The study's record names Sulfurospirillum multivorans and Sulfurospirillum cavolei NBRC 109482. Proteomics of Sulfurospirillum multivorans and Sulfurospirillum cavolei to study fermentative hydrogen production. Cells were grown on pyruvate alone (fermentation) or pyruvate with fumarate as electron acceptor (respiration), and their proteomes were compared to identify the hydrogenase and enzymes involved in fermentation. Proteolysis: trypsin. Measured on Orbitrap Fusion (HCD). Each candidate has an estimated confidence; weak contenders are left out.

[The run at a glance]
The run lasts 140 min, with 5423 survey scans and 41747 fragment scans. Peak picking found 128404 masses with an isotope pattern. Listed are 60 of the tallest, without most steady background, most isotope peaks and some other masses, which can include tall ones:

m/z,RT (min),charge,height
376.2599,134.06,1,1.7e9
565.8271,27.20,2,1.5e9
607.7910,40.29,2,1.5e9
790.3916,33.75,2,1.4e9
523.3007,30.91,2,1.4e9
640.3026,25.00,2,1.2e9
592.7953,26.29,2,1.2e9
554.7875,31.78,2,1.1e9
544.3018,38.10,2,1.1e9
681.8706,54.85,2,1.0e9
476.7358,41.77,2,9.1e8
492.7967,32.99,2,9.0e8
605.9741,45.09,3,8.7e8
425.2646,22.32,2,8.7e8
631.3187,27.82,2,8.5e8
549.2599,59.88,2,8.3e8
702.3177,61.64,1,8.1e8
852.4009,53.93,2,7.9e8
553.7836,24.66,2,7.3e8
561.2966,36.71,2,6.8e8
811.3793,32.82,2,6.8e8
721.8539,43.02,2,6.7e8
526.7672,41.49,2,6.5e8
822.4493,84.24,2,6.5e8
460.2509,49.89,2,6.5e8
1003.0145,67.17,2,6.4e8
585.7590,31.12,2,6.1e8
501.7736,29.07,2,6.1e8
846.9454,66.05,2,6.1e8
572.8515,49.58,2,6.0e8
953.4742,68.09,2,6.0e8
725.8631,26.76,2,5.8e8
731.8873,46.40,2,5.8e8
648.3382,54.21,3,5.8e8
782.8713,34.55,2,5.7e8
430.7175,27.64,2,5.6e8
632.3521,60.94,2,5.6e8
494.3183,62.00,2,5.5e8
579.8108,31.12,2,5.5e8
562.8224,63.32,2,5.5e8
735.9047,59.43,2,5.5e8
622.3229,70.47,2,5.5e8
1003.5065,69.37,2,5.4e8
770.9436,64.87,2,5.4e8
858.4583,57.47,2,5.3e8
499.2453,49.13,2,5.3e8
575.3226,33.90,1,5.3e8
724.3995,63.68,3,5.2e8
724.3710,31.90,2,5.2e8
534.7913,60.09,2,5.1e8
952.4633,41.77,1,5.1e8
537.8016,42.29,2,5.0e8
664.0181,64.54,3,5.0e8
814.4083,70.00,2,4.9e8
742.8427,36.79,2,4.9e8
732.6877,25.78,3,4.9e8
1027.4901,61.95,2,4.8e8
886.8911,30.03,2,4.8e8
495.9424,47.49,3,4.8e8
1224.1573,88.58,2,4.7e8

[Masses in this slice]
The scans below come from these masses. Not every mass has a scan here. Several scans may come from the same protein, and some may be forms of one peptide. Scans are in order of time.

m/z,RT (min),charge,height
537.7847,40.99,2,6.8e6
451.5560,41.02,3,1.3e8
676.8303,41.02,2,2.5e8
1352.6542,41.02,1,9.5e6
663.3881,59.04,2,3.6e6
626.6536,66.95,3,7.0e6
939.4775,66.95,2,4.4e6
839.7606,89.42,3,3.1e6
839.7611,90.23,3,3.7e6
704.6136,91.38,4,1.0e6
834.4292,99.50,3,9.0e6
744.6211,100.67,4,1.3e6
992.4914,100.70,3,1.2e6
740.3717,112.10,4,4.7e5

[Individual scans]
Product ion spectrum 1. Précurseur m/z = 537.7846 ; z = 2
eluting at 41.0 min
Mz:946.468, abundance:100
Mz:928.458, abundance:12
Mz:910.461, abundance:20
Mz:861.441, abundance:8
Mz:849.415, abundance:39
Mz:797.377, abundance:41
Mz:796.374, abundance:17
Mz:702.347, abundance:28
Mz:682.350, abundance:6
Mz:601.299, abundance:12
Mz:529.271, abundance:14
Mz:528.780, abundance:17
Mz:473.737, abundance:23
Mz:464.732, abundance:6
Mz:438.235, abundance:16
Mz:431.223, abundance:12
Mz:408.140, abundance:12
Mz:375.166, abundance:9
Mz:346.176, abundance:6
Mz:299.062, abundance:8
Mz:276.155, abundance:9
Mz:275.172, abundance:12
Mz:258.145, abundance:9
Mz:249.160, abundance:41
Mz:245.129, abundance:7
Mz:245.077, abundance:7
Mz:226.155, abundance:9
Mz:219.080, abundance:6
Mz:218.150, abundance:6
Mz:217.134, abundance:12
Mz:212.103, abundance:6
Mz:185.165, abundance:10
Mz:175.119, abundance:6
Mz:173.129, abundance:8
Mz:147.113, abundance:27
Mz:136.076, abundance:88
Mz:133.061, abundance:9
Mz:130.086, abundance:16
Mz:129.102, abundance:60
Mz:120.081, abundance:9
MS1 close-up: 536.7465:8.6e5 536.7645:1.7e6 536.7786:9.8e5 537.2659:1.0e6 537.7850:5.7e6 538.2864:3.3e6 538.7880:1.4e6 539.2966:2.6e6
Fragment matches: 147.113 y1 +K, 218.150 y2 +A, 275.172 y3 +G, 438.235 y4 +Y, 601.299 y5 +Y, 702.347 y6 +T, 849.415 y7 +F, 946.468 y8 +P, 473.737 y8^2, 226.155 b2 +KP, 928.458 b8, 464.732 b8^2, 129.102 y1-H2O, 130.086 y1-NH3, 258.145 y3-NH3, 528.780 precursor-H2O^2, 529.271 precursor-NH3^2, 217.134 internal-PF-CO, 245.129 internal-PF, 346.176 internal-PFT, 120.081 imm(F), 136.076 imm(Y)
Call: KPFTYYGAK (0.99)
Protein: Pyruvate-ferredoxin/flavodoxin oxidoreductase (por, A0AA86AQI5)

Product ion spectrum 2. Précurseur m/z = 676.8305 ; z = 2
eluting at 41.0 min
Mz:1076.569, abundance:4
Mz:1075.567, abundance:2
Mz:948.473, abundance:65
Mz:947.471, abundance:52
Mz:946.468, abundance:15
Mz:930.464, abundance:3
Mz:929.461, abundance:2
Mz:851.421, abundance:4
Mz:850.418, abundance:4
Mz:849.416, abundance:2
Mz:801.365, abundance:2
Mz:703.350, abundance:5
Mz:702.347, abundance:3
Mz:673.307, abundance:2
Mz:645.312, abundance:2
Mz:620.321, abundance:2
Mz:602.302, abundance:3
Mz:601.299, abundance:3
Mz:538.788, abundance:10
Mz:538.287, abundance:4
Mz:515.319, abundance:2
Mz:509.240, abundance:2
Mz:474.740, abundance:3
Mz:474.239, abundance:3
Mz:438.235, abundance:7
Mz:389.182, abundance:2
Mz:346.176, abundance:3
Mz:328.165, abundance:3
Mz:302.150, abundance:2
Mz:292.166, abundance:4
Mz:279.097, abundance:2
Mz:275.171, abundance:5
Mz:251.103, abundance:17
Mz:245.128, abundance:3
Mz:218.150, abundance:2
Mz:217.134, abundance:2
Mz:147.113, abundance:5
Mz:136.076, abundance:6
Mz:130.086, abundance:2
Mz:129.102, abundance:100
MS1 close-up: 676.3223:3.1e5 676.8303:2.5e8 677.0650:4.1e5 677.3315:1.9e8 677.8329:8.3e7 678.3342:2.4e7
Relative to scan 1, this peptide measures about 278.09 Da heavier. Recurring here: that scan's y1, y2, y3, y4, y5, y6, y7 and y8.
Fragment matches: 147.113 y1 +K, 218.150 y2 +A, 275.171 y3 +G, 438.235 y4 +Y, 601.299 y5 +Y, 702.347 y6 +T, 849.416 y7 +F, 946.468 y8 +P, 279.097 b2 +DY, 129.102 y1-H2O, 130.086 y1-NH3, 389.182 b3-H2O, 251.103 a2, 136.076 imm(Y)
Call: DYKPFTYYGAK (0.99)
Protein: Pyruvate-ferredoxin/flavodoxin oxidoreductase (por, A0AA86AQI5)

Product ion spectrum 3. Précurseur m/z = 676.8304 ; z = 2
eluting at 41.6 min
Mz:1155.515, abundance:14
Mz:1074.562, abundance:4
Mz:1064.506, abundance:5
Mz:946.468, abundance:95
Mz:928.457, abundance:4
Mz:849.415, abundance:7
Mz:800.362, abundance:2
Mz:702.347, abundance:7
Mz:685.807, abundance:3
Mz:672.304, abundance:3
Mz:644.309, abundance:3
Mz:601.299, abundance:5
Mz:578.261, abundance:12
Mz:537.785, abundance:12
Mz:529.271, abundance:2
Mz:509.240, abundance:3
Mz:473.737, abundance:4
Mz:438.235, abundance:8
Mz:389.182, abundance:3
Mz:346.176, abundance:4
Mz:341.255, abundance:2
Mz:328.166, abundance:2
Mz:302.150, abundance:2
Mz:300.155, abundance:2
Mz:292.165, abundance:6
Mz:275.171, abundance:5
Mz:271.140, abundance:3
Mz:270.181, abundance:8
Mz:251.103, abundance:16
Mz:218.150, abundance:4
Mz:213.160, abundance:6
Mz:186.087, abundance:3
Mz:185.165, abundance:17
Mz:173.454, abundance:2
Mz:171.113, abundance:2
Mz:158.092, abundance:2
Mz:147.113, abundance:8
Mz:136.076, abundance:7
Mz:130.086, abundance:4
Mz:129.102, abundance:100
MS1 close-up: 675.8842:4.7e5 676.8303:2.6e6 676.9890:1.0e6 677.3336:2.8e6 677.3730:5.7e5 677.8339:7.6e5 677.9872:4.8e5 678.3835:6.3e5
The same precursor as scan 2. The peaks in common include scan 2's y1, y2, y3, y4, y5, y6, y7 and y8.
Fragment matches: 147.113 y1 +K, 218.150 y2 +A, 275.171 y3 +G, 438.235 y4 +Y, 601.299 y5 +Y, 702.347 y6 +T, 849.415 y7 +F, 946.468 y8 +P, 473.737 y8^2, 1074.562 y9 +K, 537.785 y9^2, 129.102 y1-H2O, 130.086 y1-NH3, 928.457 y8-H2O, 529.271 y9-NH3^2, 389.182 b3-H2O, 251.103 a2, 292.165 internal-YK, 328.166 internal-PFT-H2O, 346.176 internal-PFT, 509.240 internal-PFTY, 672.304 internal-PFTYY, 136.076 imm(Y)
Call: DYKPFTYYGAK (0.99)
Protein: Pyruvate-ferredoxin/flavodoxin oxidoreductase (por, A0AA86AQI5)

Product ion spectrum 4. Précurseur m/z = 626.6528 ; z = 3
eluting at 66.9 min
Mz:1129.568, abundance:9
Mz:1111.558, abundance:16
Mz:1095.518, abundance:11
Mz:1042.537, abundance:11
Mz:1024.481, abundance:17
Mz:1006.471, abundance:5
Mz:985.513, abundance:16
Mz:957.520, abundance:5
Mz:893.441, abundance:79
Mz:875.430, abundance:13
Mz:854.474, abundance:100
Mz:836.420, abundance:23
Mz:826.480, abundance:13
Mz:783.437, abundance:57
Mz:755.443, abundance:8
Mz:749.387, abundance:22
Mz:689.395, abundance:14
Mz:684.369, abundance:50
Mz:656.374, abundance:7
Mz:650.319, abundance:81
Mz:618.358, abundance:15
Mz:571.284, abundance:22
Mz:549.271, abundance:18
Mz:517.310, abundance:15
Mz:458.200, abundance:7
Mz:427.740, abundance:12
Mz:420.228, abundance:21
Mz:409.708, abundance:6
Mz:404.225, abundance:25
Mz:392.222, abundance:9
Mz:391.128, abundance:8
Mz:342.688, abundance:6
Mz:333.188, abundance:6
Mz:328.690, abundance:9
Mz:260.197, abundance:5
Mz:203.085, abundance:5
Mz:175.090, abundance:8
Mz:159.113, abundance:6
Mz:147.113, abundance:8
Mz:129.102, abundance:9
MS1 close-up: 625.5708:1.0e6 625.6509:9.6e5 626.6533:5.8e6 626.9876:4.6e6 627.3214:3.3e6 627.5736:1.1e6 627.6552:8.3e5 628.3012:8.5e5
Fragment matches: 147.113 y1 +K, 260.197 y2 +L, 420.228 y3 +C(cam), 549.271 y4 +E, 650.319 y5 +T, 749.387 y6 +V, 836.420 y7 +S, 893.441 y8 +G, 1024.481 y9 +M, 1095.518 y10 +A, 458.200 b4, 571.284 b5 +I, 684.369 b6 +I, 342.688 b6^2, 783.437 b7 +V, 392.222 b7^2, 854.474 b8 +A, 427.740 b8^2, 985.513 b9 +M, 1042.537 b10 +G, 1129.568 b11 +S, 129.102 y1-H2O, 409.708 y7-H2O^2, 875.430 y8-H2O, 1006.471 y9-H2O, 1111.558 b11-H2O, 656.374 a6, 755.443 a7, 826.480 a8, 957.520 a9, 175.090 internal-AM-CO, 203.085 internal-AM, 391.128 internal-TEC(cam)
Call: DADRIIVAMGSVTEC(cam)LK (0.99)
Protein: Pyruvate-ferredoxin/flavodoxin oxidoreductase (por, A0AA86AQI5)

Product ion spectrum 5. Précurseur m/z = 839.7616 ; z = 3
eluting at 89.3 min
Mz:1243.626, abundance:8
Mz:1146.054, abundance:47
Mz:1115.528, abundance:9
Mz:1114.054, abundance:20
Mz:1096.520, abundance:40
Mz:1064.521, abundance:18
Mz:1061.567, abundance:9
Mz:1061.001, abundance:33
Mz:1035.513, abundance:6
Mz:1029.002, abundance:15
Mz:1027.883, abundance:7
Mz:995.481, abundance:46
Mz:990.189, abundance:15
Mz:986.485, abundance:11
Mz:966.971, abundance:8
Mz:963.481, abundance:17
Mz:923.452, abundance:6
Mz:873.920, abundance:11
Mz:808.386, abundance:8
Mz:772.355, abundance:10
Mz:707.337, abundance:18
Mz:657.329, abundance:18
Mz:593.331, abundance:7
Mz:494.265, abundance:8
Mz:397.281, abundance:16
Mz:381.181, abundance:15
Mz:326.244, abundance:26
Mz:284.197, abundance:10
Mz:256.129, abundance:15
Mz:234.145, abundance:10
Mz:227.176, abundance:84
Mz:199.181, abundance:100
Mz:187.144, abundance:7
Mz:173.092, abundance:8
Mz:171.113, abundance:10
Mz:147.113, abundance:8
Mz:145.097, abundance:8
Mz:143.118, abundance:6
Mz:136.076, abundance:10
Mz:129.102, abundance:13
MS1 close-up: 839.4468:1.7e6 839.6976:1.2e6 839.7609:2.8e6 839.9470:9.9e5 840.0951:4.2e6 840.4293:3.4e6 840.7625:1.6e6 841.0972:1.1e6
Fragment matches: 147.113 y1 +K, 234.145 y2 +S, 381.181 y3 +M(ox), 494.265 y4 +L, 657.329 y5 +Y, 772.355 y6 +D, 986.485 y8 +TI, 1115.528 y9 +E, 1243.626 y10 +K, 873.920 y14^2, 923.452 y15^2 +V, 966.971 y16^2 +S, 995.481 y17^2 +G, 1061.001 y18^2 +M, 1096.520 y19^2 +A, 1146.054 y20^2 +V, 227.176 b2 +II, 326.244 b3 +V, 397.281 b4 +A, 129.102 y1-H2O, 593.331 y5-CH4SO, 963.481 y17-CH4SO^2, 1029.002 y18-CH4SO^2, 1064.521 y19-CH4SO^2, 1114.054 y20-CH4SO^2, 199.181 a2, 143.118 internal-VA-CO, 171.113 internal-VA, 284.197 internal-IVA, 136.076 imm(Y)
Call: IIVAMGSVTEC(cam)LKETIDYLM(ox)SK (0.99)
Protein: Pyruvate-ferredoxin/flavodoxin oxidoreductase (por, A0AA86AQI5)

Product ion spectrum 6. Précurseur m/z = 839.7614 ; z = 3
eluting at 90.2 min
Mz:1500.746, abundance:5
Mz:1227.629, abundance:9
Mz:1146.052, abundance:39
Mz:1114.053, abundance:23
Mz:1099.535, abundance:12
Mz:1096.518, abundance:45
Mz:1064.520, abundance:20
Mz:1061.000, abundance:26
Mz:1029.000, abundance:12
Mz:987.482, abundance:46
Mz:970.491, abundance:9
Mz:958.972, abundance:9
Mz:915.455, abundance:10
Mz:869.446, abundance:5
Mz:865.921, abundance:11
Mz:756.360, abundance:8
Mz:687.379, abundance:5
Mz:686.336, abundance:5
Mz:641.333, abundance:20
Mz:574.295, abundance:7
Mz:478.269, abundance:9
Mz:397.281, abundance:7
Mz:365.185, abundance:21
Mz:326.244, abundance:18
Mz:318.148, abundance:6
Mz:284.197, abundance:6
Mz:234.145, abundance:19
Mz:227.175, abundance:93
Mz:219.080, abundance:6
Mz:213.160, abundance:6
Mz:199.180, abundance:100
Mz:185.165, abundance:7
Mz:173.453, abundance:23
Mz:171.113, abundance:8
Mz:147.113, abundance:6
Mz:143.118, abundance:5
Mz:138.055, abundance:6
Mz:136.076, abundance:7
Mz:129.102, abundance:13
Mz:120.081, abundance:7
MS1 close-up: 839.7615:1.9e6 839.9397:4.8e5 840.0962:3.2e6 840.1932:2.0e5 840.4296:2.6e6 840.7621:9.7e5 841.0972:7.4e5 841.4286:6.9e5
The same precursor as scan 5. A modification may sit on another residue here, which would move the fragments between the two sites. Shared peaks include that scan's b2, b3, b4, y1, y2, y18^2, y19^2 and y20^2.
Fragment matches: 147.113 y1 +K, 234.145 y2 +S, 365.185 y3 +M, 478.269 y4 +L, 641.333 y5 +Y, 756.360 y6 +D, 869.446 y7 +I, 970.491 y8 +T, 1099.535 y9 +E, 1227.629 y10 +K, 1500.746 y12 +C(cam)L, 865.921 y14^2 +TE, 915.455 y15^2 +V, 958.972 y16^2 +S, 987.482 y17^2 +G, 1061.000 y18^2 +M(ox), 1096.518 y19^2 +A, 1146.052 y20^2 +V, 227.175 b2 +II, 326.244 b3 +V, 397.281 b4 +A, 129.102 y1-H2O, 1029.000 y18-CH4SO^2, 1064.520 y19-CH4SO^2, 1114.053 y20-CH4SO^2, 199.180 a2, 143.118 internal-VA-CO, 171.113 internal-VA, 185.165 internal-IV-CO, 213.160 internal-IV, 219.080 internal-AM(ox), 284.197 internal-IVA, 318.148 internal-VAM(ox), 136.076 imm(Y)
Call: IIVAM(ox)GSVTEC(cam)LKETIDYLMSK (0.99)
Protein: Pyruvate-ferredoxin/flavodoxin oxidoreductase (por, A0AA86AQI5)

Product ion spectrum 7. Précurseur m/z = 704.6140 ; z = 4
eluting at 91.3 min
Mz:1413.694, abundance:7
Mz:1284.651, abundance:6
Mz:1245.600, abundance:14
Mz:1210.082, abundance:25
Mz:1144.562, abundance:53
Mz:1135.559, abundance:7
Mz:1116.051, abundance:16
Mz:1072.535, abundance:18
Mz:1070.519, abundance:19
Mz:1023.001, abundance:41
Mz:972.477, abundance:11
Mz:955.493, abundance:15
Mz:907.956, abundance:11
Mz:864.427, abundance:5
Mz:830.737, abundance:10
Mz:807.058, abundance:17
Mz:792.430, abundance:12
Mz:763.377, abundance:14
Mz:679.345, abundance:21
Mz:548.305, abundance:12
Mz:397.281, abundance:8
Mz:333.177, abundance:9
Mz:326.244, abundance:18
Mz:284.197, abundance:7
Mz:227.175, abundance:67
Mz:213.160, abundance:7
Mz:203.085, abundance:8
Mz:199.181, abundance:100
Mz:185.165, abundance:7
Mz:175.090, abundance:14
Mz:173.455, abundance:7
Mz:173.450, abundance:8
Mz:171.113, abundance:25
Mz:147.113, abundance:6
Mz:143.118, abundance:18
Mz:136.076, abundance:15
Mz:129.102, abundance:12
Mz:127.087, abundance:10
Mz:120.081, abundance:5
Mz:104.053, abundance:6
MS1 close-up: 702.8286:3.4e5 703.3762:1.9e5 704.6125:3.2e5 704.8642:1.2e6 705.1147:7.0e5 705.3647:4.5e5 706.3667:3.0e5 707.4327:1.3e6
Against scan 5, the neutral mass is about 298.16 Da heavier. Recurring here: scan 5's b2, b3, b4 and y1. Moved by the same mass: that scan's y3 to 679.345 (y6 here), y4 to 792.430 (y7 here), y5 to 955.493 (y8 here), y6 to 1070.519 (y9 here), y8 to 1284.651 (y11 here).
Fragment matches: 147.113 y1 +K, 333.177 y3 +GE, 548.305 y5 +SK, 679.345 y6 +M, 792.430 y7 +L, 955.493 y8 +Y, 1070.519 y9 +D, 1284.651 y11 +TI, 1413.694 y12 +E, 907.956 y15^2 +C(cam)LK, 972.477 y16^2 +E, 1023.001 y17^2 +T, 1072.535 y18^2 +V, 1116.051 y19^2 +S, 1144.562 y20^2 +G, 763.377 y20^3, 1210.082 y21^2 +M, 807.058 y21^3, 1245.600 y22^2 +A, 830.737 y22^3, 227.175 b2 +II, 326.244 b3 +V, 397.281 b4 +A, 129.102 y1-H2O, 1135.559 y20-H2O^2, 199.181 a2, 143.118 internal-VA-CO, 171.113 internal-VA, 175.090 internal-AM-CO, 185.165 internal-IV-CO, 203.085 internal-AM, 213.160 internal-IV, 284.197 internal-IVA, 104.053 imm(M), 136.076 imm(Y)
Call: IIVAMGSVTEC(cam)LKETIDYLMSKGEK (0.99)
Protein: Pyruvate-ferredoxin/flavodoxin oxidoreductase (por, A0AA86AQI5)

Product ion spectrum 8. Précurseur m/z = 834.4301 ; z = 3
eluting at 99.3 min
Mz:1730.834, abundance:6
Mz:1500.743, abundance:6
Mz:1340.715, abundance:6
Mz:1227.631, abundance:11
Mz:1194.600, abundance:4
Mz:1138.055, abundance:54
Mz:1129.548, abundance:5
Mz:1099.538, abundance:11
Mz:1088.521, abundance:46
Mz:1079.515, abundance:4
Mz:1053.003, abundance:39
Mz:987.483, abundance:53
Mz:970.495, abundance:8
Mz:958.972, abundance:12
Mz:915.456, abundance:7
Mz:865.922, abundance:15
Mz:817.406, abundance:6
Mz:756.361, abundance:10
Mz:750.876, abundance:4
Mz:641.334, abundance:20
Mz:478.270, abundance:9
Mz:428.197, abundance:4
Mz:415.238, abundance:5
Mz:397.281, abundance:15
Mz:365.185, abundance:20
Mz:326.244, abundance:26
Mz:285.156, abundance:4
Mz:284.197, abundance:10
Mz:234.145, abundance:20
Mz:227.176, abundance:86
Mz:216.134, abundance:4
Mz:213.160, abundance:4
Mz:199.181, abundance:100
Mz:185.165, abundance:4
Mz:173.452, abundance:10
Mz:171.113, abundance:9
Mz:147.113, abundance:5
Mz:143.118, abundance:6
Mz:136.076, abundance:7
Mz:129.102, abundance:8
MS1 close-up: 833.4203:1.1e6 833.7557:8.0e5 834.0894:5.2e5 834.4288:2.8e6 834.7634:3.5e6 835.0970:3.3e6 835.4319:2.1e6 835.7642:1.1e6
Compared with scan 6, this peptide measures about 15.99 Da lighter. Recurring here: scan 6's y8, y9, y10, y12, y14^2, y15^2, y16^2 and y17^2. Shifted by that mass, divided by the ion's charge: scan 6's y18^2 to 1053.003, y19^2 to 1088.521, y20^2 to 1138.055.
Fragment matches: 147.113 y1 +K, 234.145 y2 +S, 365.185 y3 +M, 478.270 y4 +L, 641.334 y5 +Y, 756.361 y6 +D, 970.495 y8 +TI, 1099.538 y9 +E, 1227.631 y10 +K, 1340.715 y11 +L, 1500.743 y12 +C(cam), 750.876 y12^2, 1730.834 y14 +TE, 865.922 y14^2, 915.456 y15^2 +V, 958.972 y16^2 +S, 987.483 y17^2 +G, 1053.003 y18^2 +M, 1088.521 y19^2 +A, 1138.055 y20^2 +V, 1194.600 y21^2 +I, 227.176 b2 +II, 326.244 b3 +V, 397.281 b4 +A, 129.102 y1-H2O, 216.134 y2-H2O, 1079.515 y19-H2O^2, 1129.548 y20-NH3^2, 199.181 a2, 143.118 internal-VA-CO, 171.113 internal-VA, 185.165 internal-IV-CO, 213.160 internal-IV, 284.197 internal-IVA, 415.238 internal-IVAM, 136.076 imm(Y)
Call: IIVAMGSVTEC(cam)LKETIDYLMSK (0.99)
Protein: Pyruvate-ferredoxin/flavodoxin oxidoreductase (por, A0AA86AQI5)

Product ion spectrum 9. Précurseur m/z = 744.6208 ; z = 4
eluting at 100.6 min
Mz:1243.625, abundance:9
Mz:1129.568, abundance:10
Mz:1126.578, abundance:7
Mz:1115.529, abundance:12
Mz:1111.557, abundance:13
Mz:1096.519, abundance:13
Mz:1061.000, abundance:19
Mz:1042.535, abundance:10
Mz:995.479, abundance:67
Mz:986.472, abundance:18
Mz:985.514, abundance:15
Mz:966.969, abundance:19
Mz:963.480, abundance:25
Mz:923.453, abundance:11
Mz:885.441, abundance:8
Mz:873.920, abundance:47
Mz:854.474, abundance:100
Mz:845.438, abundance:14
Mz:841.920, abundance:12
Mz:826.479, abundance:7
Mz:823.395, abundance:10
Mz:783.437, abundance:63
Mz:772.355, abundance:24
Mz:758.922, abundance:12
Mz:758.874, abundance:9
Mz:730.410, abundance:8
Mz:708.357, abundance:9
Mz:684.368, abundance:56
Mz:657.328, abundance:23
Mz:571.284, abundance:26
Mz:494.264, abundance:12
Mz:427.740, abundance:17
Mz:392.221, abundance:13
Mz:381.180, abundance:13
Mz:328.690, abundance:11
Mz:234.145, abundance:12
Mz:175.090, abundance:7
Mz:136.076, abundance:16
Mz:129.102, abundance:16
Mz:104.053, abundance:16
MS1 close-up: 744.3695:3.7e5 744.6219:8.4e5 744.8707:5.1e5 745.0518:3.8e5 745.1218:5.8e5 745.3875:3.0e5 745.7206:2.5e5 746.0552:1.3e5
Fragment matches: 234.145 y2 +SK, 381.180 y3 +M(ox), 494.264 y4 +L, 657.328 y5 +Y, 772.355 y6 +D, 885.441 y7 +I, 1115.529 y9 +ET, 1243.625 y10 +K, 758.874 y12^2 +C(cam)L, 823.395 y13^2 +E, 873.920 y14^2 +T, 923.453 y15^2 +V, 966.969 y16^2 +S, 995.479 y17^2 +G, 1061.000 y18^2 +M, 1096.519 y19^2 +A, 571.284 b5, 684.368 b6 +I, 783.437 b7 +V, 392.221 b7^2, 854.474 b8 +A, 427.740 b8^2, 985.514 b9 +M, 1042.535 b10 +G, 1129.568 b11 +S, 129.102 y1-H2O, 708.357 y6-CH4SO, 841.920 y14-CH4SO^2, 963.480 y17-CH4SO^2, 1111.557 b11-H2O, 826.479 a8, 104.053 imm(M), 136.076 imm(Y)
Call: DADRIIVAMGSVTEC(cam)LKETIDYLM(ox)SK selected as M+1 (0.99)
Protein: Pyruvate-ferredoxin/flavodoxin oxidoreductase (por, A0AA86AQI5)

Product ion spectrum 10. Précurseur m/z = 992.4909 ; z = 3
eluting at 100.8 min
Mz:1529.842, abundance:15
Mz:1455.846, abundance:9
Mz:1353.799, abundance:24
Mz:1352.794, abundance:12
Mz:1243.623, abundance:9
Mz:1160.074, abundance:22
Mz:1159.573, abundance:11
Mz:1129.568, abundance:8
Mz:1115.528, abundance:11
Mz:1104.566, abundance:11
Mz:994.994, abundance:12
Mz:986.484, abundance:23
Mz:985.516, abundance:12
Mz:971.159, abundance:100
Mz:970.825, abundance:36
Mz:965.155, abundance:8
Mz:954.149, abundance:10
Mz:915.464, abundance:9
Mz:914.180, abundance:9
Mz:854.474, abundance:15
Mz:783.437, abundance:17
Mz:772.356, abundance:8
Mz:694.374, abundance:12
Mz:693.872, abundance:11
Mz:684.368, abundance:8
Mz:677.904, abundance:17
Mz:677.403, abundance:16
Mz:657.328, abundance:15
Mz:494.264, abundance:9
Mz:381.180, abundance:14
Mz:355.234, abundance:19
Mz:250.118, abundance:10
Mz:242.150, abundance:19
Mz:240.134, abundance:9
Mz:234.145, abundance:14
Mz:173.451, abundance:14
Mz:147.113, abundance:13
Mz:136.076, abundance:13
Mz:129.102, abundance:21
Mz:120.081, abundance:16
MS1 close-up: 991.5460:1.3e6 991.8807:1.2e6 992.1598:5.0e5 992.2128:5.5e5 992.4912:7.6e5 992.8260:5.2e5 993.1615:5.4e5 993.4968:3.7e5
Fragment matches: 147.113 y1 +K, 234.145 y2 +S, 381.180 y3 +M(ox), 494.264 y4 +L, 657.328 y5 +Y, 772.356 y6 +D, 986.484 y8 +TI, 1115.528 y9 +E, 1243.623 y10 +K, 684.368 b6, 783.437 b7 +V, 854.474 b8 +A, 985.516 b9 +M, 1129.568 b11 +GS, 994.994 b18^2, 1159.573 b21^2 +TID, 129.102 y1-H2O, 970.825 precursor-CH4SO^3, 136.076 imm(Y), 971.159 precursor-CH4SO^3 M+1, 1160.074 b21^2 M+1
Call: DADRIIVAMGSVTEC(cam)LKETIDYLM(ox)SK selected as M+1 (0.99)
Protein: Pyruvate-ferredoxin/flavodoxin oxidoreductase (por, A0AA86AQI5)

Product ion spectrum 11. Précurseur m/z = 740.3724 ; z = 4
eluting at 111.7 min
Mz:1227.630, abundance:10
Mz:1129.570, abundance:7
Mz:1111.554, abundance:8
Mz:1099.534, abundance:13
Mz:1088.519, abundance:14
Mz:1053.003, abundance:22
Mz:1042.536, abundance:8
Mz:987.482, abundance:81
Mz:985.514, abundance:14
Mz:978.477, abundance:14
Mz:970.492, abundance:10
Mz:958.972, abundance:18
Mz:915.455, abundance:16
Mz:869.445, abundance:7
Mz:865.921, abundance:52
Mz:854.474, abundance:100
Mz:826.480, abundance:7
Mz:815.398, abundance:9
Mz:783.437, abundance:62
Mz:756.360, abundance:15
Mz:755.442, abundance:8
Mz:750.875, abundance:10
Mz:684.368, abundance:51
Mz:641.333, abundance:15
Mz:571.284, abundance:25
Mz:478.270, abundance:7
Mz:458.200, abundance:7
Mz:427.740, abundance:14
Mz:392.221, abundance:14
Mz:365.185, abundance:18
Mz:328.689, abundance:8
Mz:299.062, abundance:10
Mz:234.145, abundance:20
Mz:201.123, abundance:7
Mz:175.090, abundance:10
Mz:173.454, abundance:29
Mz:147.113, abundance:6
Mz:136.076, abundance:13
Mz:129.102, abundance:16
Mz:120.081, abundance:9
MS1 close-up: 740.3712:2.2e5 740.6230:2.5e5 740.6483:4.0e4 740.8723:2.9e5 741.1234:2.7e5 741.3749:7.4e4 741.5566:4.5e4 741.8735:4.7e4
Compared with scan 8, this peptide measures about 457.19 Da heavier. Shared peaks include that scan's y10, y12^2, y14^2, y15^2, y16^2, y17^2, y18^2 and y19^2. Moved by the same mass: scan 8's b2 to 684.368 (b6 here), b3 to 783.437 (b7 here), b4 to 854.474 (b8 here).
Fragment matches: 147.113 y1 +K, 234.145 y2 +S, 365.185 y3 +M, 478.270 y4 +L, 641.333 y5 +Y, 756.360 y6 +D, 869.445 y7 +I, 970.492 y8 +T, 1099.534 y9 +E, 1227.630 y10 +K, 750.875 y12^2 +C(cam)L, 815.398 y13^2 +E, 865.921 y14^2 +T, 915.455 y15^2 +V, 958.972 y16^2 +S, 987.482 y17^2 +G, 1053.003 y18^2 +M, 1088.519 y19^2 +A, 458.200 b4, 571.284 b5 +I, 684.368 b6 +I, 783.437 b7 +V, 392.221 b7^2, 854.474 b8 +A, 427.740 b8^2, 985.514 b9 +M, 1042.536 b10 +G, 1129.570 b11 +S, 129.102 y1-H2O, 978.477 y17-H2O^2, 1111.554 b11-H2O, 755.442 a7, 826.480 a8, 201.123 internal-VT, 136.076 imm(Y)
Call: DADRIIVAMGSVTEC(cam)LKETIDYLMSK (0.99)
Protein: Pyruvate-ferredoxin/flavodoxin oxidoreductase (por, A0AA86AQI5)

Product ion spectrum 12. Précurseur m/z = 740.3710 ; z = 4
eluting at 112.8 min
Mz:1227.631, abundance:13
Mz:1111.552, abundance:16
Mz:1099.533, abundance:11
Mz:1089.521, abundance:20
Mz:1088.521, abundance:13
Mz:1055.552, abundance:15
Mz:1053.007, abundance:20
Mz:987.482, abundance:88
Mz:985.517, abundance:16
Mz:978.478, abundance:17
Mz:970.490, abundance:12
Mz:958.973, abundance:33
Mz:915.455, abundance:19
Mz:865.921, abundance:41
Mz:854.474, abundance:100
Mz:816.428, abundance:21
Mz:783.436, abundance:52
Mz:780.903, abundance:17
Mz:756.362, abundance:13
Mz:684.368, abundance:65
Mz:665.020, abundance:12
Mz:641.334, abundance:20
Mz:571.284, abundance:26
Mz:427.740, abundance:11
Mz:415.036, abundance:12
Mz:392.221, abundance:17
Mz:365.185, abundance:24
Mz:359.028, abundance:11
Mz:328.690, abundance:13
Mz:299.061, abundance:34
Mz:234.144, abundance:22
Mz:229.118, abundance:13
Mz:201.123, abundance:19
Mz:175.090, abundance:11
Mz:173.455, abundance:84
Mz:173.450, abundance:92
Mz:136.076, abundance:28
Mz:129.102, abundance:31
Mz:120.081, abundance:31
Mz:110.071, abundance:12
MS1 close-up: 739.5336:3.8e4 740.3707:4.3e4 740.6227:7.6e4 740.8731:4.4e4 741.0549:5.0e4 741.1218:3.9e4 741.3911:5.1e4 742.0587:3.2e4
Same precursor as scan 11. Recurring here: scan 11's y9, y10, y14^2, y15^2, y16^2, y17^2, y18^2 and y19^2.
Fragment matches: 234.144 y2 +SK, 365.185 y3 +M, 641.334 y5 +YL, 756.362 y6 +D, 970.490 y8 +TI, 1099.533 y9 +E, 1227.631 y10 +K, 865.921 y14^2, 915.455 y15^2 +V, 958.973 y16^2 +S, 987.482 y17^2 +G, 1053.007 y18^2 +M, 1088.521 y19^2 +A, 571.284 b5, 684.368 b6 +I, 783.436 b7 +V, 392.221 b7^2, 854.474 b8 +A, 427.740 b8^2, 985.517 b9 +M, 129.102 y1-H2O, 978.478 y17-H2O^2, 1111.552 b11-H2O, 201.123 internal-VT, 229.118 internal-ID, 136.076 imm(Y)
Call: DADRIIVAMGSVTEC(cam)LKETIDYLMSK (0.99)
Protein: Pyruvate-ferredoxin/flavodoxin oxidoreductase (por, A0AA86AQI5)

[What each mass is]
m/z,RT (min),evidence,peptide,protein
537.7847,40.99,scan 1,KPFTYYGAK,por
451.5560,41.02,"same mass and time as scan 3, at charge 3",DYKPFTYYGAK,por
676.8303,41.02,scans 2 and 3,DYKPFTYYGAK,por
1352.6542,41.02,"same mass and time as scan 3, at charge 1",DYKPFTYYGAK,por
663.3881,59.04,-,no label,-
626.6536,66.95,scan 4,DADRIIVAMGSVTEC(cam)LK,por
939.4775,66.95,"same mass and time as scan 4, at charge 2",DADRIIVAMGSVTEC(cam)LK,por
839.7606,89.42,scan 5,IIVAMGSVTEC(cam)LKETIDYLM(ox)SK,por
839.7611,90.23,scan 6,IIVAM(ox)GSVTEC(cam)LKETIDYLMSK,por
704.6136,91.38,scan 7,IIVAMGSVTEC(cam)LKETIDYLMSKGEK,por
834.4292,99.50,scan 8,IIVAMGSVTEC(cam)LKETIDYLMSK,por
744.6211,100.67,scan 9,DADRIIVAMGSVTEC(cam)LKETIDYLM(ox)SK selected as M+1,por
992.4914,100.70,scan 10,DADRIIVAMGSVTEC(cam)LKETIDYLM(ox)SK selected as M+1,por
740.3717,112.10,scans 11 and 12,DADRIIVAMGSVTEC(cam)LKETIDYLMSK,por

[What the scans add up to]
- Scans 1, 2, 3, 4, 5, 6, 7, 8, 9, 10, 11 and 12: 6 peptides of Pyruvate-ferredoxin/flavodoxin oxidoreductase (por, A0AA86AQI5). These scans cover residues 257-296 of its 1187 residues.